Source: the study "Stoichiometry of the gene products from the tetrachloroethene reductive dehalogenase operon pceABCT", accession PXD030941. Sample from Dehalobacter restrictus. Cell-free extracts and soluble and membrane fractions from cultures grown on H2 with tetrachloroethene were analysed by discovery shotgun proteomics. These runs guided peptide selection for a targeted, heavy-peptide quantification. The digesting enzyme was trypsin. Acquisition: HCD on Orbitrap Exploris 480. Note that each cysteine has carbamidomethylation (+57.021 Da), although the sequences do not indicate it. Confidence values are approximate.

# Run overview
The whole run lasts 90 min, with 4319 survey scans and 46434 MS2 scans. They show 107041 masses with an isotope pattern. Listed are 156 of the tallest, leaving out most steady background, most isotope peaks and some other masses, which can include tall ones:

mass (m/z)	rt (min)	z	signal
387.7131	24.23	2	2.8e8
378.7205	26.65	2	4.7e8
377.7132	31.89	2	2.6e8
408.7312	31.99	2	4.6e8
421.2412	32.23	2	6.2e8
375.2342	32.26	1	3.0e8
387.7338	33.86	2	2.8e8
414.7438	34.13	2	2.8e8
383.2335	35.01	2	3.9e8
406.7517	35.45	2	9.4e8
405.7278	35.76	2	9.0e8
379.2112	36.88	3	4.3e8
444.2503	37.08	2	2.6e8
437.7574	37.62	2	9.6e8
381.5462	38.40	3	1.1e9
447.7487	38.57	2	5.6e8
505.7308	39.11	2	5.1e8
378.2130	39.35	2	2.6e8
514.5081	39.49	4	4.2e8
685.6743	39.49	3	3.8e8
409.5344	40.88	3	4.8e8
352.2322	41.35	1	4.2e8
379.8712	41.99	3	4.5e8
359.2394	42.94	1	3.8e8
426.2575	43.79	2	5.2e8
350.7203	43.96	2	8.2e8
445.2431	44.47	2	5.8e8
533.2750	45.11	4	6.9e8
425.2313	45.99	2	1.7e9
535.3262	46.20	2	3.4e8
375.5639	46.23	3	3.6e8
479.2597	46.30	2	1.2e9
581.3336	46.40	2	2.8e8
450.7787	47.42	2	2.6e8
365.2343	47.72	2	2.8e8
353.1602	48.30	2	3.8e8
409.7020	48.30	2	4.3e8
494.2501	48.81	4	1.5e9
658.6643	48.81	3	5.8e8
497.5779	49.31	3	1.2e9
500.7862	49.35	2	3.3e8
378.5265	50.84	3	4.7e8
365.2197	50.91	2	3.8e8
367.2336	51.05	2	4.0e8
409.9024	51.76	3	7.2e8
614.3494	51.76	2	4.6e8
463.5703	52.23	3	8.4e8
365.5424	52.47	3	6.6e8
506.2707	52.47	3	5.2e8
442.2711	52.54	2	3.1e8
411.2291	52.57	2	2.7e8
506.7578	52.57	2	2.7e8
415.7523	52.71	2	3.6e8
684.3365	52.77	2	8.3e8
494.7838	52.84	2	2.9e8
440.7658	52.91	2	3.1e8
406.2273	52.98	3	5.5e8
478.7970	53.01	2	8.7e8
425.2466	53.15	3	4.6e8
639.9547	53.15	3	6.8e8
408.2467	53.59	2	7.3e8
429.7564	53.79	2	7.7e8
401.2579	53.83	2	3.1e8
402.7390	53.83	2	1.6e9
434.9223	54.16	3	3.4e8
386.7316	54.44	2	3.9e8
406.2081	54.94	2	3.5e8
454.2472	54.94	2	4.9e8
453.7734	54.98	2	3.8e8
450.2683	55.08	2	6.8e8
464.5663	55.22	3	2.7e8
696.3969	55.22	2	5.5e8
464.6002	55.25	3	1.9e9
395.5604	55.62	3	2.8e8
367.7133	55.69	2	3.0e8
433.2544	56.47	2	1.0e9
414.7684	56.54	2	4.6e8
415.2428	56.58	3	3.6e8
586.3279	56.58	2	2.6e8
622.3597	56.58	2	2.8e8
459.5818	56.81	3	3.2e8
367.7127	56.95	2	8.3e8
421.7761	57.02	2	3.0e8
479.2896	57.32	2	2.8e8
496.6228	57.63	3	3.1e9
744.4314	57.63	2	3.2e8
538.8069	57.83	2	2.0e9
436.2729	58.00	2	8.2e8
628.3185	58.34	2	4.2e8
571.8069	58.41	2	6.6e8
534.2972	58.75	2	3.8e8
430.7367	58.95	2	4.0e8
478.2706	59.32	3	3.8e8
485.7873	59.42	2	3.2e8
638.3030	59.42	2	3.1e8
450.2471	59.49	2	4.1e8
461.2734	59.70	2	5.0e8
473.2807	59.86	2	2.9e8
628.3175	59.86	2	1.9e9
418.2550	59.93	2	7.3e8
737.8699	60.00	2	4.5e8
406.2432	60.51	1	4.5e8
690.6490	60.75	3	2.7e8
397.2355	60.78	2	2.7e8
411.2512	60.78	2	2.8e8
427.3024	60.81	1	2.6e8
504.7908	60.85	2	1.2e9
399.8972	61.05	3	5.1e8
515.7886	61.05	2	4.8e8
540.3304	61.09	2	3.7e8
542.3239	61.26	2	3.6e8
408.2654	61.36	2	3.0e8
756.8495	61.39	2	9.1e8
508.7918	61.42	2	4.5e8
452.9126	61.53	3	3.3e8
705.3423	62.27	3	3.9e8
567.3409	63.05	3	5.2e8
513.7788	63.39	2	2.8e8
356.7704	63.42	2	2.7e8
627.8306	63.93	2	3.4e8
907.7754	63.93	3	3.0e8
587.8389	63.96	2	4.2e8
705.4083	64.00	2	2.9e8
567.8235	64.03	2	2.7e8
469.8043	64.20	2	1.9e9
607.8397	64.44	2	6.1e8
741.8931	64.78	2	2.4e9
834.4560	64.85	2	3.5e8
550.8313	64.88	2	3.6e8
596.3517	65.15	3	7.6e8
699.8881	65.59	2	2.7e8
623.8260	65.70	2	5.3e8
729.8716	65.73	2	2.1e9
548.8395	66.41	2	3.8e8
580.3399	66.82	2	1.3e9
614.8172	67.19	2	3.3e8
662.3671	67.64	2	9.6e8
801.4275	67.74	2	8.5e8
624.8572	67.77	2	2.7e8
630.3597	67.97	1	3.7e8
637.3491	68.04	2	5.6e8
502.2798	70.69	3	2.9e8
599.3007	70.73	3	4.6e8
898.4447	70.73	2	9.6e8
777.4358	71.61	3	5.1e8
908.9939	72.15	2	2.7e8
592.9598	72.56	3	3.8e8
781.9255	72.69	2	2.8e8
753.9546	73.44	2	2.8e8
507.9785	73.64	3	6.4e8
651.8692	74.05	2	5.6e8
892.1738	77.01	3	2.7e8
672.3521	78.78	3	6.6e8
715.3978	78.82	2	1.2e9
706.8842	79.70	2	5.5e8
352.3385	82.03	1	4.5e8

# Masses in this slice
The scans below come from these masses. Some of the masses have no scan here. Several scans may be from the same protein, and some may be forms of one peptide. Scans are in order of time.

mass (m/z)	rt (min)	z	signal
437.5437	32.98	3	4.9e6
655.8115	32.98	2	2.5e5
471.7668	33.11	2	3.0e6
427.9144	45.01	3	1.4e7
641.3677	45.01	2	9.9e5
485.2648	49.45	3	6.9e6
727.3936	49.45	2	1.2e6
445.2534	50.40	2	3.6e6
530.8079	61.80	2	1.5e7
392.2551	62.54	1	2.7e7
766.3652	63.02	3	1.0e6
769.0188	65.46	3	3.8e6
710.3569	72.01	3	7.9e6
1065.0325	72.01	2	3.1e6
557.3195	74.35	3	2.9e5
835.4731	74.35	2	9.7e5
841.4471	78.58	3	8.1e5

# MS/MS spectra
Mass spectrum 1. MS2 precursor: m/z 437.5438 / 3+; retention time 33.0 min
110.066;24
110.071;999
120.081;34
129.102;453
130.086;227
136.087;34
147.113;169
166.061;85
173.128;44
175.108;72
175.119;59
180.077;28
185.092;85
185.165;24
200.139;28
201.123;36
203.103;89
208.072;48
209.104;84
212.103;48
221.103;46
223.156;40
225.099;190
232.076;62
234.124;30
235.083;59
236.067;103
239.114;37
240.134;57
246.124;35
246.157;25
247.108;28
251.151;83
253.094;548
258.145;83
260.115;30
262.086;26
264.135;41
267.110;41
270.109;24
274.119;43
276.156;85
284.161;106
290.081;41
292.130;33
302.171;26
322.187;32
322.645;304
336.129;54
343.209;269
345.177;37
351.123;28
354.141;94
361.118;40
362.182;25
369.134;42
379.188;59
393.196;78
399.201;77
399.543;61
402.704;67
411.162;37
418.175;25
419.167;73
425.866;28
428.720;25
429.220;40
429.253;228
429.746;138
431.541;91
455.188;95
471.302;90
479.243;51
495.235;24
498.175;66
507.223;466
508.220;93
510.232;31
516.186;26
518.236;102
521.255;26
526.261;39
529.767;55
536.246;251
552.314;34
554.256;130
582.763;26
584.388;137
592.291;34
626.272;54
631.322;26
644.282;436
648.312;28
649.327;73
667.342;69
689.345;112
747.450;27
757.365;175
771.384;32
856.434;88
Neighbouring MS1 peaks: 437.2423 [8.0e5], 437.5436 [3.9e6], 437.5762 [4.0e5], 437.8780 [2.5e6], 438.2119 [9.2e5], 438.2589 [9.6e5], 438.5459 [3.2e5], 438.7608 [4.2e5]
First choice: DHTTVIHACEK [99%]
Source protein: Chromosomal replication initiator protein DnaA (dnaA, A0A857DE77)
Peak annotations: 147.113 = y(1); 276.156 = y(2); 507.223 = y(4); 644.282 = y(5); 322.645 = y(5)^2+; 757.365 = y(6); 379.188 = y(6)^2+; 856.434 = y(7); 428.720 = y(7)^2+; 479.243 = y(8)^2+; 529.767 = y(9)^2+; 399.201 = y(10)^3+; 253.094 = b(2); 354.141 = b(3); 455.188 = b(4); 554.256 = b(5); 667.342 = b(6); 402.704 = b(7)^2+; 518.236 = b(9)^2+; 582.763 = b(10)^2+; 129.102 = y(1)-18; 130.086 = y(1)-17; 258.145 = y(2)-18; 418.175 = y(3)-18; 626.272 = y(5)-18; 521.255 = y(9)-17^2+; 235.083 = b(2)-18; 336.129 = b(3)-18; 536.246 = b(5)-18; 649.327 = b(6)-18; 429.220 = b(8)-18^2+; 225.099 = a(2); 526.261 = a(5); 431.541 = p-18^3+; 173.128 = TV-28 internal; 175.108 = TT-28 internal; 185.092 = TT-18 internal; 201.123 = TV internal; 203.103 = TT internal; 209.104 = HA internal; 221.103 = HT-18 internal; 223.156 = IH-28 internal; 232.076 = AC internal; 239.114 = HT internal; 251.151 = IH internal; 262.086 = CE-28 internal; 284.161 = TTV-18 internal; 290.081 = CE internal; 302.171 = TTV internal; 322.187 = IHA internal; 361.118 = ACE internal; 369.134 = HAC internal; 498.175 = HACE internal; 110.071 = immonium H

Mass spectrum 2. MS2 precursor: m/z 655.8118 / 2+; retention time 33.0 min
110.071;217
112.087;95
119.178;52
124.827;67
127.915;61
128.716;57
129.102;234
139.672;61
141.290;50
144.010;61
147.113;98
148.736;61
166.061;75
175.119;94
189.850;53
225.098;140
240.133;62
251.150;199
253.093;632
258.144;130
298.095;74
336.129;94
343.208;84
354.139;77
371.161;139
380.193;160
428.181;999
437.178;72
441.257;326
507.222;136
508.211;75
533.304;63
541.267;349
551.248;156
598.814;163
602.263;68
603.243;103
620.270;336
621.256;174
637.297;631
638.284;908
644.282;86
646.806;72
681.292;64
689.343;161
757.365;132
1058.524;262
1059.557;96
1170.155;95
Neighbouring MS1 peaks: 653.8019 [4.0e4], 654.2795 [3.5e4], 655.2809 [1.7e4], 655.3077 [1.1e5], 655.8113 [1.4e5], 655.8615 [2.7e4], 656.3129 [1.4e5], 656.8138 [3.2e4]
Same neutral mass as scan 1, at another charge and at about the same time. Recurring here: that scan's b(2), b(3), y(1), y(4), y(5) and y(6).
First choice: DHTTVIHACEK [99%]
Source protein: Chromosomal replication initiator protein DnaA (dnaA, A0A857DE77)
Peak annotations: 147.113 = y(1); 507.222 = y(4); 644.282 = y(5); 757.365 = y(6); 1058.524 = y(9); 253.093 = b(2); 354.139 = b(3); 129.102 = y(1)-18; 258.144 = y(2)-18; 336.129 = b(3)-18; 437.178 = b(4)-18; 225.098 = a(2); 646.806 = p-18^2+; 110.071 = immonium H

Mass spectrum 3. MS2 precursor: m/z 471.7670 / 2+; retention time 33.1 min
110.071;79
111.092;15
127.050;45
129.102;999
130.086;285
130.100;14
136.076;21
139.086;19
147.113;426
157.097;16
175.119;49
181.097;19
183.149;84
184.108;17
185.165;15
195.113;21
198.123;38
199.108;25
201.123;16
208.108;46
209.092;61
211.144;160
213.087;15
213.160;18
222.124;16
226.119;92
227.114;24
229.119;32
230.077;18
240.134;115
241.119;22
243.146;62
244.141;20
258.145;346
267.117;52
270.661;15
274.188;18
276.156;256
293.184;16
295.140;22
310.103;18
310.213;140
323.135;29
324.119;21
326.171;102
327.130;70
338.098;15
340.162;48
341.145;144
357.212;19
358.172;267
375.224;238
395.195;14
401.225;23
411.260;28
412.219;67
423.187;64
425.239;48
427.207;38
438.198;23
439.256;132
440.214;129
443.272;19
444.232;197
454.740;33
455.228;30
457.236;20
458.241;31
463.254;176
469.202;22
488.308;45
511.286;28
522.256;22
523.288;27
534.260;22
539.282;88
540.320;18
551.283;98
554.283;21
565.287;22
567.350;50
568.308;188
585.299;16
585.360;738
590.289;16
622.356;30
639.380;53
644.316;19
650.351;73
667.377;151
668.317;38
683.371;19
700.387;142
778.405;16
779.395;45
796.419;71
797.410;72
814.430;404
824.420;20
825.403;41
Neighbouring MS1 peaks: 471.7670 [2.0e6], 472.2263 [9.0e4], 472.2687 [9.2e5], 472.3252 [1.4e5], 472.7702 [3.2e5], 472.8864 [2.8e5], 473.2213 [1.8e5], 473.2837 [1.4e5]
First choice: KNDPLVEK [99%]
Source protein: Chromosomal replication initiator protein DnaA (dnaA, A0A857DE77)
Peak annotations: 147.113 = y(1); 276.156 = y(2); 375.224 = y(3); 488.308 = y(4); 585.360 = y(5); 293.184 = y(5)^2+; 700.387 = y(6); 814.430 = y(7); 243.146 = b(2); 358.172 = b(3); 455.228 = b(4); 568.308 = b(5); 667.377 = b(6); 796.419 = b(7); 129.102 = y(1)-18; 130.086 = y(1)-17; 258.145 = y(2)-18; 357.212 = y(3)-18; 567.350 = y(5)-18; 797.410 = y(7)-17; 226.119 = b(2)-17; 340.162 = b(3)-18; 341.145 = b(3)-17; 438.198 = b(4)-17; 551.283 = b(5)-17; 650.351 = b(6)-17; 778.405 = b(7)-18; 779.395 = b(7)-17; 639.380 = a(6); 463.254 = p-17^2+; 183.149 = PL-28 internal; 185.165 = LV-28 internal; 201.123 = VE-28 internal; 211.144 = PL internal; 213.087 = DP internal; 213.160 = LV internal; 229.119 = VE internal; 230.077 = ND internal; 310.213 = PLV internal; 326.171 = DPL internal; 327.130 = NDP internal; 425.239 = DPLV internal; 439.256 = PLVE internal; 440.214 = NDPL internal

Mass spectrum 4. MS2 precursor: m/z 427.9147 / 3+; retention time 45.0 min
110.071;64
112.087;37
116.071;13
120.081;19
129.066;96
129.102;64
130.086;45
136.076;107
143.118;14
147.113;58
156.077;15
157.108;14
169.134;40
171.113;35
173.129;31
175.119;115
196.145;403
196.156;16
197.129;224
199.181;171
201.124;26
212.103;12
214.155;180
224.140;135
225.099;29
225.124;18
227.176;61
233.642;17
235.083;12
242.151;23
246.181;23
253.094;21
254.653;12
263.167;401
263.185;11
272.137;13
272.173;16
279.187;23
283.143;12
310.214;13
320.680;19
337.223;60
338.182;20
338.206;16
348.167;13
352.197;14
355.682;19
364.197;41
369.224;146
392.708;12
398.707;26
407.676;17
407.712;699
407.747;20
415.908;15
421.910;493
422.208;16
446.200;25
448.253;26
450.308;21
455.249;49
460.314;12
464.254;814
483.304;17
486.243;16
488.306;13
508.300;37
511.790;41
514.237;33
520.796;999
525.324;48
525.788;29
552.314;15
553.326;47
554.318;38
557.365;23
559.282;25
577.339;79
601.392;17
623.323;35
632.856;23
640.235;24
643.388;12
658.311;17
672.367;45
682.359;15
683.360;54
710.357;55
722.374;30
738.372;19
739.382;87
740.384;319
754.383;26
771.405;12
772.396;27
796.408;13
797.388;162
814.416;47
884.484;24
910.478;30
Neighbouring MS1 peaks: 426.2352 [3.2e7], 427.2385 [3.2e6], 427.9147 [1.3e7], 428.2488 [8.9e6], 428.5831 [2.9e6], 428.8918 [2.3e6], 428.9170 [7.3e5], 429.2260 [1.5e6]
First choice: QIIISSDRPPR [99%]
Source protein: Chromosomal replication initiator protein DnaA (dnaA, A0A857DE77)
Peak annotations: 175.119 = y(1); 272.173 = y(2); 369.224 = y(3); 525.324 = y(4); 263.167 = y(4)^2+; 320.680 = y(5)^2+; 364.197 = y(6)^2+; 814.416 = y(7); 407.712 = y(7)^2+; 464.254 = y(8)^2+; 520.796 = y(9)^2+; 577.339 = y(10)^2+; 242.151 = b(2); 157.108 = y(1)-18; 352.197 = y(3)-17; 508.300 = y(4)-17; 254.653 = y(4)-17^2+; 623.323 = y(5)-17; 710.357 = y(6)-17; 355.682 = y(6)-17^2+; 796.408 = y(7)-18; 797.388 = y(7)-17; 398.707 = y(7)-18^2+; 910.478 = y(8)-17; 455.249 = y(8)-18^2+; 511.790 = y(9)-18^2+; 224.140 = b(2)-18; 225.124 = b(2)-17; 337.223 = b(3)-18; 338.206 = b(3)-17; 450.308 = b(4)-18; 740.384 = b(7)-17; 448.253 = b(8)-18^2+; 214.155 = a(2); 421.910 = p-18^3+; 173.129 = IS-28 internal; 199.181 = II-28 internal; 201.124 = IS internal; 227.176 = II internal; 272.137 = DR internal; 446.200 = SSDR internal; 112.087 = immonium R-17

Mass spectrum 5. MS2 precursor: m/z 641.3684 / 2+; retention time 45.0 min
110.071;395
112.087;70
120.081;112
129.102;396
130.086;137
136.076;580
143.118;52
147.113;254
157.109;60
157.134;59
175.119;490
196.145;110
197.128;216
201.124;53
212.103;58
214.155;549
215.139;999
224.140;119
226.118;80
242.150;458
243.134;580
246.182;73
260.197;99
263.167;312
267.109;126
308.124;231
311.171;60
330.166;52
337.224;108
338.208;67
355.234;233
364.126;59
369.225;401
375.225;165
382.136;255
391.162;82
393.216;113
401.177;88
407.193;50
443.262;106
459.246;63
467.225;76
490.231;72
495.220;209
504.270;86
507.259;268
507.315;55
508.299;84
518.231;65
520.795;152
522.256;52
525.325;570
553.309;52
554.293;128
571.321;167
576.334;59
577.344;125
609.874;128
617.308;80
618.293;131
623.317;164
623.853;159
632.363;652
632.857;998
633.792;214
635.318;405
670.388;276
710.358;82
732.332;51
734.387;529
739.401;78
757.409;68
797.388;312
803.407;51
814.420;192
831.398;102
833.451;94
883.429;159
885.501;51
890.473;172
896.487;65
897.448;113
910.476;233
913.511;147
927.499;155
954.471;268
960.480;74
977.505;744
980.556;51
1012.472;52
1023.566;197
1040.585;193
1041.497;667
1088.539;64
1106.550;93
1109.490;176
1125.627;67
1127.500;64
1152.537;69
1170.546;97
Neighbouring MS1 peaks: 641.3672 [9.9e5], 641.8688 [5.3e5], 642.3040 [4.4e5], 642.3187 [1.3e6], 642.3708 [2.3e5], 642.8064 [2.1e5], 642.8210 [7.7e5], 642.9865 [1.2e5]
Same neutral mass as scan 4, in a different charge state and at about the same time. Recurring here: that scan's b(2), y(1), y(3), y(4), y(7), y(9)^2+ and y(10)^2+.
First choice: QIIISSDRPPR [99%]
Source protein: Chromosomal replication initiator protein DnaA (dnaA, A0A857DE77)
Peak annotations: 175.119 = y(1); 369.225 = y(3); 525.325 = y(4); 814.420 = y(7); 927.499 = y(8); 1040.585 = y(9); 520.795 = y(9)^2+; 577.344 = y(10)^2+; 242.150 = b(2); 355.234 = b(3); 757.409 = b(7); 913.511 = b(8); 157.109 = y(1)-18; 507.315 = y(4)-18; 508.299 = y(4)-17; 710.358 = y(6)-17; 797.388 = y(7)-17; 910.476 = y(8)-17; 1023.566 = y(9)-17; 224.140 = b(2)-18; 337.224 = b(3)-18; 338.208 = b(3)-17; 739.401 = b(7)-18; 896.487 = b(8)-17; 214.155 = a(2); 632.363 = p-18^2+; 632.857 = p-17^2+; 112.087 = immonium R-17
Further peaks fit a co-eluting peptide: LESGYVQNM(ox)VK (2+), giving 147.113 = y(1); 243.134 = b(2); 246.182 = y(2); 330.166 = b(3); 393.216 = y(3); 507.259 = y(4); 635.318 = y(5); 734.387 = y(6); 897.448 = y(7); 954.471 = y(8); 1041.497 = y(9); 1170.546 = y(10)

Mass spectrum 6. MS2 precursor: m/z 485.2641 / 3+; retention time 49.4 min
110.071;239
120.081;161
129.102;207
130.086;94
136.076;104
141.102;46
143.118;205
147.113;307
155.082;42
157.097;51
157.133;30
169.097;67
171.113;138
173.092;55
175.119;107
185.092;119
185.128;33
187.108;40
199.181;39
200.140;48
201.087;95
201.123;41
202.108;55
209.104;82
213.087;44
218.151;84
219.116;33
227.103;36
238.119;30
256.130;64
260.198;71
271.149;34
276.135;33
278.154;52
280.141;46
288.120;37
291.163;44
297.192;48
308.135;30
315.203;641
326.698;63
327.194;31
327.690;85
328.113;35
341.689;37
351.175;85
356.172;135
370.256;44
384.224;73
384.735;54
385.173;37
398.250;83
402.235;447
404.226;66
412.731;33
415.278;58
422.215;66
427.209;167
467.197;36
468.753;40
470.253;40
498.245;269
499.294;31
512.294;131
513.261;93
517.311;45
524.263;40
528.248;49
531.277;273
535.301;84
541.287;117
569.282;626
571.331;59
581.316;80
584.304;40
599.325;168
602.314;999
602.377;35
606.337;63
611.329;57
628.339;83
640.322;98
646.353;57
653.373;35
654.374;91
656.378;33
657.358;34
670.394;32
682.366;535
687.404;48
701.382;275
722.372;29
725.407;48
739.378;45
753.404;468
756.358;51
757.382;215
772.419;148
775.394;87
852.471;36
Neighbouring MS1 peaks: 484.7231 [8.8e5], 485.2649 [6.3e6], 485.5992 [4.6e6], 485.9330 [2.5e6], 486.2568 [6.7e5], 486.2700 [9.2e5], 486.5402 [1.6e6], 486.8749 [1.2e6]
First choice: FAHAAALAVAESPAK [99%]
Source protein: Chromosomal replication initiator protein DnaA (dnaA, A0A857DE77)
Peak annotations: 147.113 = y(1); 218.151 = y(2); 315.203 = y(3); 402.235 = y(4); 531.277 = y(5); 602.314 = y(6); 701.382 = y(7); 772.419 = y(8); 356.172 = b(3); 427.209 = b(4); 498.245 = b(5); 569.282 = b(6); 682.366 = b(7); 341.689 = b(7)^2+; 753.404 = b(8); 852.471 = b(9); 129.102 = y(1)-18; 130.086 = y(1)-17; 200.140 = y(2)-18; 201.123 = y(2)-17; 297.192 = y(3)-18; 384.224 = y(4)-18; 513.261 = y(5)-18; 584.304 = y(6)-18; 470.253 = a(5); 541.287 = a(6); 654.374 = a(7); 725.407 = a(8); 141.102 = PA-28 internal; 143.118 = AV-28 internal; 157.097 = SP-28 internal; 157.133 = AL-28 internal; 169.097 = PA internal; 171.113 = AV internal; 173.092 = AE-28 internal; 185.092 = SP internal; 185.128 = AL internal; 201.087 = AE internal; 209.104 = AH internal; 238.119 = SPA-18 internal; 256.130 = SPA internal; 280.141 = AHA internal; 288.120 = AES internal; 351.175 = AHAA internal; 385.173 = AESP internal; 110.071 = immonium H; 120.081 = immonium F

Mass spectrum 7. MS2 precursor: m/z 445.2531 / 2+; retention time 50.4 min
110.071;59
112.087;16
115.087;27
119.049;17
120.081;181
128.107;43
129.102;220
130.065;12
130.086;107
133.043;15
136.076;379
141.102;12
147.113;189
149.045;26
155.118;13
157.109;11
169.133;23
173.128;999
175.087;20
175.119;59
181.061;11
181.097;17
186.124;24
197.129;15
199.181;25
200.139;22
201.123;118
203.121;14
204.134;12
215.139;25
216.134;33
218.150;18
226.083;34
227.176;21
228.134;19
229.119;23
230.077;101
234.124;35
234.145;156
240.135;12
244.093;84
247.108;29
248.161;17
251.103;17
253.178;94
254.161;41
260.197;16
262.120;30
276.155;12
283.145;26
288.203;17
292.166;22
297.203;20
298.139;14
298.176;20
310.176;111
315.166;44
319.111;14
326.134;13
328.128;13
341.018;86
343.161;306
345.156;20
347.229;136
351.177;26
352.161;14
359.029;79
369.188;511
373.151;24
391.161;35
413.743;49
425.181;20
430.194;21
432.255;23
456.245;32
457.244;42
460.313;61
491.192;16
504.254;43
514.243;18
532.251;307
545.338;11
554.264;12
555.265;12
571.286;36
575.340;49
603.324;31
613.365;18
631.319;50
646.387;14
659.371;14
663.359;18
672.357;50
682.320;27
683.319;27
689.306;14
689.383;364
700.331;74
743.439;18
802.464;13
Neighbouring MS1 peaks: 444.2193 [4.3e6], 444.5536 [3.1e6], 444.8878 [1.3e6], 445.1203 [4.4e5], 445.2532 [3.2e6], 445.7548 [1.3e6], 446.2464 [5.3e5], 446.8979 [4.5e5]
First choice: SINDIISK [99%]
Source protein: Chromosomal replication initiator protein DnaA (dnaA, A0A857DE77)
Peak annotations: 147.113 = y(1); 234.145 = y(2); 347.229 = y(3); 460.313 = y(4); 575.340 = y(5); 689.383 = y(6); 802.464 = y(7); 201.123 = b(2); 315.166 = b(3); 430.194 = b(4); 129.102 = y(1)-18; 130.086 = y(1)-17; 216.134 = y(2)-18; 672.357 = y(6)-17; 298.139 = b(3)-17; 173.128 = a(2); 343.161 = IND internal; 456.245 = INDI internal

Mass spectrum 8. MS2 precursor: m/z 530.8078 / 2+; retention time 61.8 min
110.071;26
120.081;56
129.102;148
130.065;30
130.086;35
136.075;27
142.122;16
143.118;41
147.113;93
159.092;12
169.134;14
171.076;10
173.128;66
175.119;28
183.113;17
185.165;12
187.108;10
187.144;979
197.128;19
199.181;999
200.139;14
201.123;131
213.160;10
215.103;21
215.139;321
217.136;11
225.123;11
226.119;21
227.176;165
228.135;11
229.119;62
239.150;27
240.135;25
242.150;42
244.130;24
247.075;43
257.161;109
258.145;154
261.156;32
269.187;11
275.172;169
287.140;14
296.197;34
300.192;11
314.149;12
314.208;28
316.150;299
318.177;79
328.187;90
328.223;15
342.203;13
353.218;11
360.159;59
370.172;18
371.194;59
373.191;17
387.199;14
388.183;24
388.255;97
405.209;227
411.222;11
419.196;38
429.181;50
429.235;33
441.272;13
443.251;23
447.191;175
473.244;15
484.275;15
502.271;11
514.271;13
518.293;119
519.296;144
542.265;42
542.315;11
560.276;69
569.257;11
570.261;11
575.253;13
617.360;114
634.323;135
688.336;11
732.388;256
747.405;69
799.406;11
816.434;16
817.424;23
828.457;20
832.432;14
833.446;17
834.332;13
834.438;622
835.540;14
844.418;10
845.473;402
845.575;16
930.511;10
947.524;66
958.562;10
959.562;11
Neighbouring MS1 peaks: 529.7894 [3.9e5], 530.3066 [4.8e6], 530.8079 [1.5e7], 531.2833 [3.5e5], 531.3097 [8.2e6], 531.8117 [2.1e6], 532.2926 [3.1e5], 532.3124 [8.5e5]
First choice: LISLDMIQK [99%]
Source protein: Chromosomal replication initiator protein DnaA (dnaA, A0A857DE77)
Peak annotations: 147.113 = y(1); 275.172 = y(2); 388.255 = y(3); 519.296 = y(4); 634.323 = y(5); 747.405 = y(6); 834.438 = y(7); 947.524 = y(8); 227.176 = b(2); 314.208 = b(3); 542.315 = b(5); 129.102 = y(1)-18; 130.086 = y(1)-17; 257.161 = y(2)-18; 258.145 = y(2)-17; 502.271 = y(4)-17; 816.434 = y(7)-18; 296.197 = b(3)-18; 199.181 = a(2); 316.150 = SLD internal; 360.159 = LDM internal; 373.191 = MIQ internal; 429.235 = ISLD internal; 447.191 = SLDM internal; 473.244 = LDMI internal
Further peaks fit a co-eluting peptide: TLLDVISGNK (2+), giving 215.139 = b(2); 261.156 = y(2); 318.177 = y(3); 328.223 = b(3); 405.209 = y(4); 443.251 = b(4); 518.293 = y(5); 617.360 = y(6); 732.388 = y(7); 845.473 = y(8); 958.562 = y(9)

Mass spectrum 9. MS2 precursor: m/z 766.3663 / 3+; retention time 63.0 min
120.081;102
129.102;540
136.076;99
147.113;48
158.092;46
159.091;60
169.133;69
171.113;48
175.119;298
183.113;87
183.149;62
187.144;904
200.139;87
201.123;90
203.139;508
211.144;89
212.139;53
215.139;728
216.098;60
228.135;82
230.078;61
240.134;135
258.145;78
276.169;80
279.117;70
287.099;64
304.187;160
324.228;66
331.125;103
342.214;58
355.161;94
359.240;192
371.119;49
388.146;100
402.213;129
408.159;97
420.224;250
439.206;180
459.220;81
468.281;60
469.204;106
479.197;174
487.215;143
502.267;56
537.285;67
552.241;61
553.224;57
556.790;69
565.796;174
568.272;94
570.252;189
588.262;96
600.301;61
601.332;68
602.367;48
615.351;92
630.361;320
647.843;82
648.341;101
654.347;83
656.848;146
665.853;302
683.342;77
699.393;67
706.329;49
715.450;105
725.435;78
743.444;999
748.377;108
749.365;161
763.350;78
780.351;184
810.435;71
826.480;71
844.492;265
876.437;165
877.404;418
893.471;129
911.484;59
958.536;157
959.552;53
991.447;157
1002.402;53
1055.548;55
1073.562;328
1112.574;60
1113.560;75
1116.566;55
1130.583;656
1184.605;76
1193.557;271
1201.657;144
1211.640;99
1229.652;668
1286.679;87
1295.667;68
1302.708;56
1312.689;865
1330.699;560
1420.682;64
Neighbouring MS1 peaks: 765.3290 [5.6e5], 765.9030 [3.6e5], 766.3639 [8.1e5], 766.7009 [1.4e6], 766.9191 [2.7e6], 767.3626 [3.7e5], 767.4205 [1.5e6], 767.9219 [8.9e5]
First choice: SRFEWGLTTDINPPDYETR [99%]
Source protein: Chromosomal replication initiator protein DnaA (dnaA, A0A857DE77)
Peak annotations: 175.119 = y(1); 276.169 = y(2); 568.272 = y(4); 780.351 = y(6); 877.404 = y(7); 439.206 = y(7)^2+; 991.447 = y(8); 706.329 = b(5); 763.350 = b(6); 876.437 = b(7); 1193.557 = b(10); 1420.682 = b(12); 158.092 = y(1)-17; 120.081 = immonium F; 136.076 = immonium Y; 159.091 = immonium W

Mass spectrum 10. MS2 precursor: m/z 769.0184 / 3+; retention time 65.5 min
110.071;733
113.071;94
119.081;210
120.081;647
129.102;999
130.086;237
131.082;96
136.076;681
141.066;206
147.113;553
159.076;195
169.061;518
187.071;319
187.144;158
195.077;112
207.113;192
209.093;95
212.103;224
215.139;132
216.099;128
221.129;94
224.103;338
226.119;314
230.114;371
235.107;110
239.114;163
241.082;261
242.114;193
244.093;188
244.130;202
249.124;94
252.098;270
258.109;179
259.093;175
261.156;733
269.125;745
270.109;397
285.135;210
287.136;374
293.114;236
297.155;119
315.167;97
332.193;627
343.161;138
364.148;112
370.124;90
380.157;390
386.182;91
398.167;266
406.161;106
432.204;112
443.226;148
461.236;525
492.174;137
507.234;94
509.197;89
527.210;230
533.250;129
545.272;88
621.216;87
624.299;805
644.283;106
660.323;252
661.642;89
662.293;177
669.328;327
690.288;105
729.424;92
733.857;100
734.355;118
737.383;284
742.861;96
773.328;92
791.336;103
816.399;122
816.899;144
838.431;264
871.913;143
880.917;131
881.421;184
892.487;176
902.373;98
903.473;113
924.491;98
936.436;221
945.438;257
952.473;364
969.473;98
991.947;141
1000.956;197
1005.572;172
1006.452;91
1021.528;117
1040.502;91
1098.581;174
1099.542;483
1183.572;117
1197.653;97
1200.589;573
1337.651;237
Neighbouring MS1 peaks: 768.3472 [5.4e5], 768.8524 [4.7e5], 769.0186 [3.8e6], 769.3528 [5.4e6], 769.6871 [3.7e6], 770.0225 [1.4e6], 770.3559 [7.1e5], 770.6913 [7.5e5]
First choice: EGTQEEFFHTFNTLYEANK [99%]
Source protein: Chromosomal replication initiator protein DnaA (dnaA, A0A857DE77)
Peak annotations: 147.113 = y(1); 261.156 = y(2); 131.082 = y(2)^2+; 332.193 = y(3); 461.236 = y(4); 624.299 = y(5); 737.383 = y(6); 838.431 = y(7); 952.473 = y(8); 1099.542 = y(9); 1200.589 = y(10); 1337.651 = y(11); 669.328 = y(11)^2+; 742.861 = y(12)^2+; 816.399 = y(13)^2+; 880.917 = y(14)^2+; 945.438 = y(15)^2+; 187.071 = b(2); 129.102 = y(1)-18; 130.086 = y(1)-17; 244.130 = y(2)-17; 315.167 = y(3)-17; 443.226 = y(4)-18; 1183.572 = y(10)-17; 660.323 = y(11)-18^2+; 733.857 = y(12)-18^2+; 734.355 = y(12)-17^2+; 871.913 = y(14)-18^2+; 936.436 = y(15)-18^2+; 1000.956 = y(16)-17^2+; 169.061 = b(2)-18; 270.109 = b(3)-18; 398.167 = b(4)-18; 527.210 = b(5)-18; 159.076 = a(2); 187.144 = TL-28 internal; 212.103 = TQ-18 internal; 215.139 = TL internal; 216.099 = NT internal; 221.129 = TF-28 internal; 230.114 = TQ internal; 239.114 = HT internal; 241.082 = EE-18 internal; 249.124 = TF internal; 258.109 = QE internal; 259.093 = EE internal; 269.125 = GTQ-18 internal; 285.135 = FH internal; 287.136 = GTQ internal; 293.114 = YE internal; 364.148 = YEA internal; 386.182 = FHT internal; 406.161 = EEF internal; 432.204 = FFH internal; 533.250 = FFHT internal; 110.071 = immonium H; 120.081 = immonium F; 136.076 = immonium Y; 816.899 = y(13)^2+ isotope; 881.421 = y(14)^2+ isotope

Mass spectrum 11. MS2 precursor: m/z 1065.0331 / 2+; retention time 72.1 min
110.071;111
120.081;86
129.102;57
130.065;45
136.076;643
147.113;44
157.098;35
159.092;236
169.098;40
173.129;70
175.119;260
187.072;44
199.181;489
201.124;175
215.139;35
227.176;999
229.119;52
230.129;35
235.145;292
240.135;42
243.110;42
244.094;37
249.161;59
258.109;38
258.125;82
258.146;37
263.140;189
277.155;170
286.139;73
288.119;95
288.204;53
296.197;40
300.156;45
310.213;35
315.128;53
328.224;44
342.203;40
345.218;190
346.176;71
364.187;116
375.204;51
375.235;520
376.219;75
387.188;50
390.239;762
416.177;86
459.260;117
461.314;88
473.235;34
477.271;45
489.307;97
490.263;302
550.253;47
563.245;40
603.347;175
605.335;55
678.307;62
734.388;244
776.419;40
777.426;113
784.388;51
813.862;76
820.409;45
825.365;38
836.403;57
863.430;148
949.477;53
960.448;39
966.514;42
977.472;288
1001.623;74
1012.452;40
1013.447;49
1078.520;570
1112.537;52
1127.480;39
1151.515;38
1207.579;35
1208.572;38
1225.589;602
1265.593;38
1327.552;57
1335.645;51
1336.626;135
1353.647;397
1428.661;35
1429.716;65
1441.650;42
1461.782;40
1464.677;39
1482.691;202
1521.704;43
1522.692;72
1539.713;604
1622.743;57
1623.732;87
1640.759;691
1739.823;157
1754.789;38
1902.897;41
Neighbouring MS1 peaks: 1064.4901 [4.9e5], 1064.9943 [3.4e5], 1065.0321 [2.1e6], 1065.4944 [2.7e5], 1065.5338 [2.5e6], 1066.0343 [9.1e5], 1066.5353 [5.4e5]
First choice: ILYVTGEQFTNEMIDSIR [99%]
Source protein: Chromosomal replication initiator protein DnaA (dnaA, A0A857DE77)
Peak annotations: 175.119 = y(1); 288.204 = y(2); 375.235 = y(3); 490.263 = y(4); 603.347 = y(5); 734.388 = y(6); 863.430 = y(7); 977.472 = y(8); 1078.520 = y(9); 1225.589 = y(10); 1353.647 = y(11); 1482.691 = y(12); 1539.713 = y(13); 1640.759 = y(14); 1739.823 = y(15); 1902.897 = y(16); 227.176 = b(2); 390.239 = b(3); 489.307 = b(4); 776.419 = b(7); 473.235 = y(4)-17; 960.448 = y(8)-17; 1207.579 = y(10)-18; 1208.572 = y(10)-17; 1335.645 = y(11)-18; 1336.626 = y(11)-17; 1464.677 = y(12)-18; 1521.704 = y(13)-18; 1522.692 = y(13)-17; 1622.743 = y(14)-18; 1623.732 = y(14)-17; 199.181 = a(2); 461.314 = a(4); 187.072 = GE internal; 229.119 = ID internal; 235.145 = YV-28 internal; 240.135 = VTG-18 internal; 244.094 = NE internal; 249.161 = LY-28 internal; 258.109 = EQ internal; 258.146 = VTG internal; 263.140 = YV internal; 277.155 = LY internal; 288.119 = TGE internal; 315.128 = GEQ internal; 346.176 = YVT-18 internal; 364.187 = YVT internal; 387.188 = VTGE internal; 416.177 = TGEQ internal; 477.271 = LYVT internal; 120.081 = immonium F; 136.076 = immonium Y
Further peaks fit a co-eluting peptide: ISVFDHGFLYGDGVFEGIR (2+), giving 201.124 = b(2); 777.426 = y(7); 949.477 = y(9); 1112.537 = y(10); 1429.716 = y(13)

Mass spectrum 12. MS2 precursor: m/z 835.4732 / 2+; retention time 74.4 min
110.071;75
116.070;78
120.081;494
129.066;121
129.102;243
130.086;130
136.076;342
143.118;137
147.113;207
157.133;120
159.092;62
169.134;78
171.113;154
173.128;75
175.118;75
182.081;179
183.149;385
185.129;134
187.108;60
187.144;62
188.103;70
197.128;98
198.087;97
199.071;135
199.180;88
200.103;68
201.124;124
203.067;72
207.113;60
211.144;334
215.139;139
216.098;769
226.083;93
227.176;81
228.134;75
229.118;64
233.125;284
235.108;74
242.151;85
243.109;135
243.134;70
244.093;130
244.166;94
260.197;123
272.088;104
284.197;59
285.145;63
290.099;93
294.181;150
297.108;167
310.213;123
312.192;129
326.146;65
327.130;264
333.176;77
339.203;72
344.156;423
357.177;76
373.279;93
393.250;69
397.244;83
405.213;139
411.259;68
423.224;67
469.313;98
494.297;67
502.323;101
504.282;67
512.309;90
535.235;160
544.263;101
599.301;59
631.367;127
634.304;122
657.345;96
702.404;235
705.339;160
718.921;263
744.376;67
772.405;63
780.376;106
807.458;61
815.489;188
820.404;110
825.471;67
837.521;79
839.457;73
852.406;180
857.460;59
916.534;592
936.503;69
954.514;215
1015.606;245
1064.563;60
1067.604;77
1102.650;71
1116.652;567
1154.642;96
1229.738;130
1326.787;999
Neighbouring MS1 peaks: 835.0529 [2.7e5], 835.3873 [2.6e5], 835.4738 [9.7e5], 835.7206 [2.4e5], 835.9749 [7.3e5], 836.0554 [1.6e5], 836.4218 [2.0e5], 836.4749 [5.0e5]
First choice: TNQPITVTLAEEILK [99%]
Source protein: Chromosomal replication initiator protein DnaA (dnaA, A0A857DE77)
Peak annotations: 147.113 = y(1); 260.197 = y(2); 373.279 = y(3); 502.323 = y(4); 631.367 = y(5); 702.404 = y(6); 815.489 = y(7); 916.534 = y(8); 1015.606 = y(9); 1116.652 = y(10); 1229.738 = y(11); 1326.787 = y(12); 216.098 = b(2); 344.156 = b(3); 129.102 = y(1)-18; 130.086 = y(1)-17; 718.921 = y(13)-18^2+; 198.087 = b(2)-18; 199.071 = b(2)-17; 326.146 = b(3)-18; 327.130 = b(3)-17; 188.103 = a(2); 294.181 = PIT-18 internal; 312.192 = PIT internal; 339.203 = QPI internal; 411.259 = PITV internal; 512.309 = PITVT internal

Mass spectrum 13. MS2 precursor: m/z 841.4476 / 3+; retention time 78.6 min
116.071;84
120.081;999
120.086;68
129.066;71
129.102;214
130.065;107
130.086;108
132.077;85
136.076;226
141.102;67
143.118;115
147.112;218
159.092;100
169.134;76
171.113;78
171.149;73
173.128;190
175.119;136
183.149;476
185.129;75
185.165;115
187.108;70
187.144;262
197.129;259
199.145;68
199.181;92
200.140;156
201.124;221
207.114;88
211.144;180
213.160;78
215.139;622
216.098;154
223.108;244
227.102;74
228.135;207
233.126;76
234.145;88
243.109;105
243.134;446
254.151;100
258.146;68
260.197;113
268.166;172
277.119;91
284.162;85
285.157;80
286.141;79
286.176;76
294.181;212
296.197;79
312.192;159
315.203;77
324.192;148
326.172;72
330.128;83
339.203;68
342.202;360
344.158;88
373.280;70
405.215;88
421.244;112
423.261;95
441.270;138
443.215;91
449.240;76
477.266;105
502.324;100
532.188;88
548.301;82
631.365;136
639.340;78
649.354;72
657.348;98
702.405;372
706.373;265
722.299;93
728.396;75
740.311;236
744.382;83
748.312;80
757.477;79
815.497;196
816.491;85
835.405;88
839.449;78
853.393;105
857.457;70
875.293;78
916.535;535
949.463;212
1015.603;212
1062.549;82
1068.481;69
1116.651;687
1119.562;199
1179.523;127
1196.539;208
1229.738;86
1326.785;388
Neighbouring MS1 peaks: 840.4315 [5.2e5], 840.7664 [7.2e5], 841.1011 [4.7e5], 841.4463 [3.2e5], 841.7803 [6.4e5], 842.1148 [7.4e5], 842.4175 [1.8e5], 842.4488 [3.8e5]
Relative to scan 12, this peptide measures about 852.39 Da heavier. Recurring here: scan 12's y(4), y(5), y(6), y(8), y(9), y(10), y(11) and y(12). Shifted by that mass: that scan's b(2) to 1068.481 (b(9) here), b(3) to 1196.539 (b(10) here).
First choice: ITAYCMLTNQPITVTLAEEILK [99%]
Source protein: Chromosomal replication initiator protein DnaA (dnaA, A0A857DE77)
Peak annotations: 147.112 = y(1); 260.197 = y(2); 373.280 = y(3); 187.144 = y(3)^2+; 502.324 = y(4); 631.365 = y(5); 702.405 = y(6); 916.535 = y(8); 1015.603 = y(9); 1116.651 = y(10); 1229.738 = y(11); 1326.785 = y(12); 215.139 = b(2); 286.176 = b(3); 449.240 = b(4); 740.311 = b(6); 853.393 = b(7); 1068.481 = b(9); 1196.539 = b(10); 129.102 = y(1)-18; 130.086 = y(1)-17; 197.129 = b(2)-18; 268.166 = b(3)-18; 722.299 = b(6)-18; 1179.523 = b(10)-17; 421.244 = a(4); 294.181 = PIT-18 internal; 312.192 = PIT internal; 330.128 = AEE internal; 339.203 = QPI internal; 344.158 = TNQ internal; 443.215 = LAEE internal; 136.076 = immonium Y

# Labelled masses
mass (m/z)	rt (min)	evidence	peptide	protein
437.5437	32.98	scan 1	DHTTVIHACEK	dnaA
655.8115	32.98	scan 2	DHTTVIHACEK	dnaA
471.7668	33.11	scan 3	KNDPLVEK	dnaA
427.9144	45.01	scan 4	QIIISSDRPPR	dnaA
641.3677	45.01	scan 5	QIIISSDRPPR	dnaA
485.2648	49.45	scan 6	FAHAAALAVAESPAK	dnaA
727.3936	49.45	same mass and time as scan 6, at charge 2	FAHAAALAVAESPAK	dnaA
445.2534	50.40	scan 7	SINDIISK	dnaA
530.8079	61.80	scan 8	LISLDMIQK	dnaA
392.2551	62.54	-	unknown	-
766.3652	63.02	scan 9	SRFEWGLTTDINPPDYETR	dnaA
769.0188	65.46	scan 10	EGTQEEFFHTFNTLYEANK	dnaA
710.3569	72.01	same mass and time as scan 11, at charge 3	ILYVTGEQFTNEMIDSIR	dnaA
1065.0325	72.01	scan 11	ILYVTGEQFTNEMIDSIR	dnaA
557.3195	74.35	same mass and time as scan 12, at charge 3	TNQPITVTLAEEILK	dnaA
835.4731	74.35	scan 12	TNQPITVTLAEEILK	dnaA
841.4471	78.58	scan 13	ITAYCMLTNQPITVTLAEEILK	dnaA

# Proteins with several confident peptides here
- Scans 1, 2, 3, 4, 5, 6, 7, 8, 9, 10, 11, 12 and 13: 11 peptides of Chromosomal replication initiator protein DnaA (dnaA, A0A857DE77). These scans cover residues 125-139, 174-191, 220-249, 260-278, 319-340, 350-358, 410-420 and 426-441 of its 445 residues.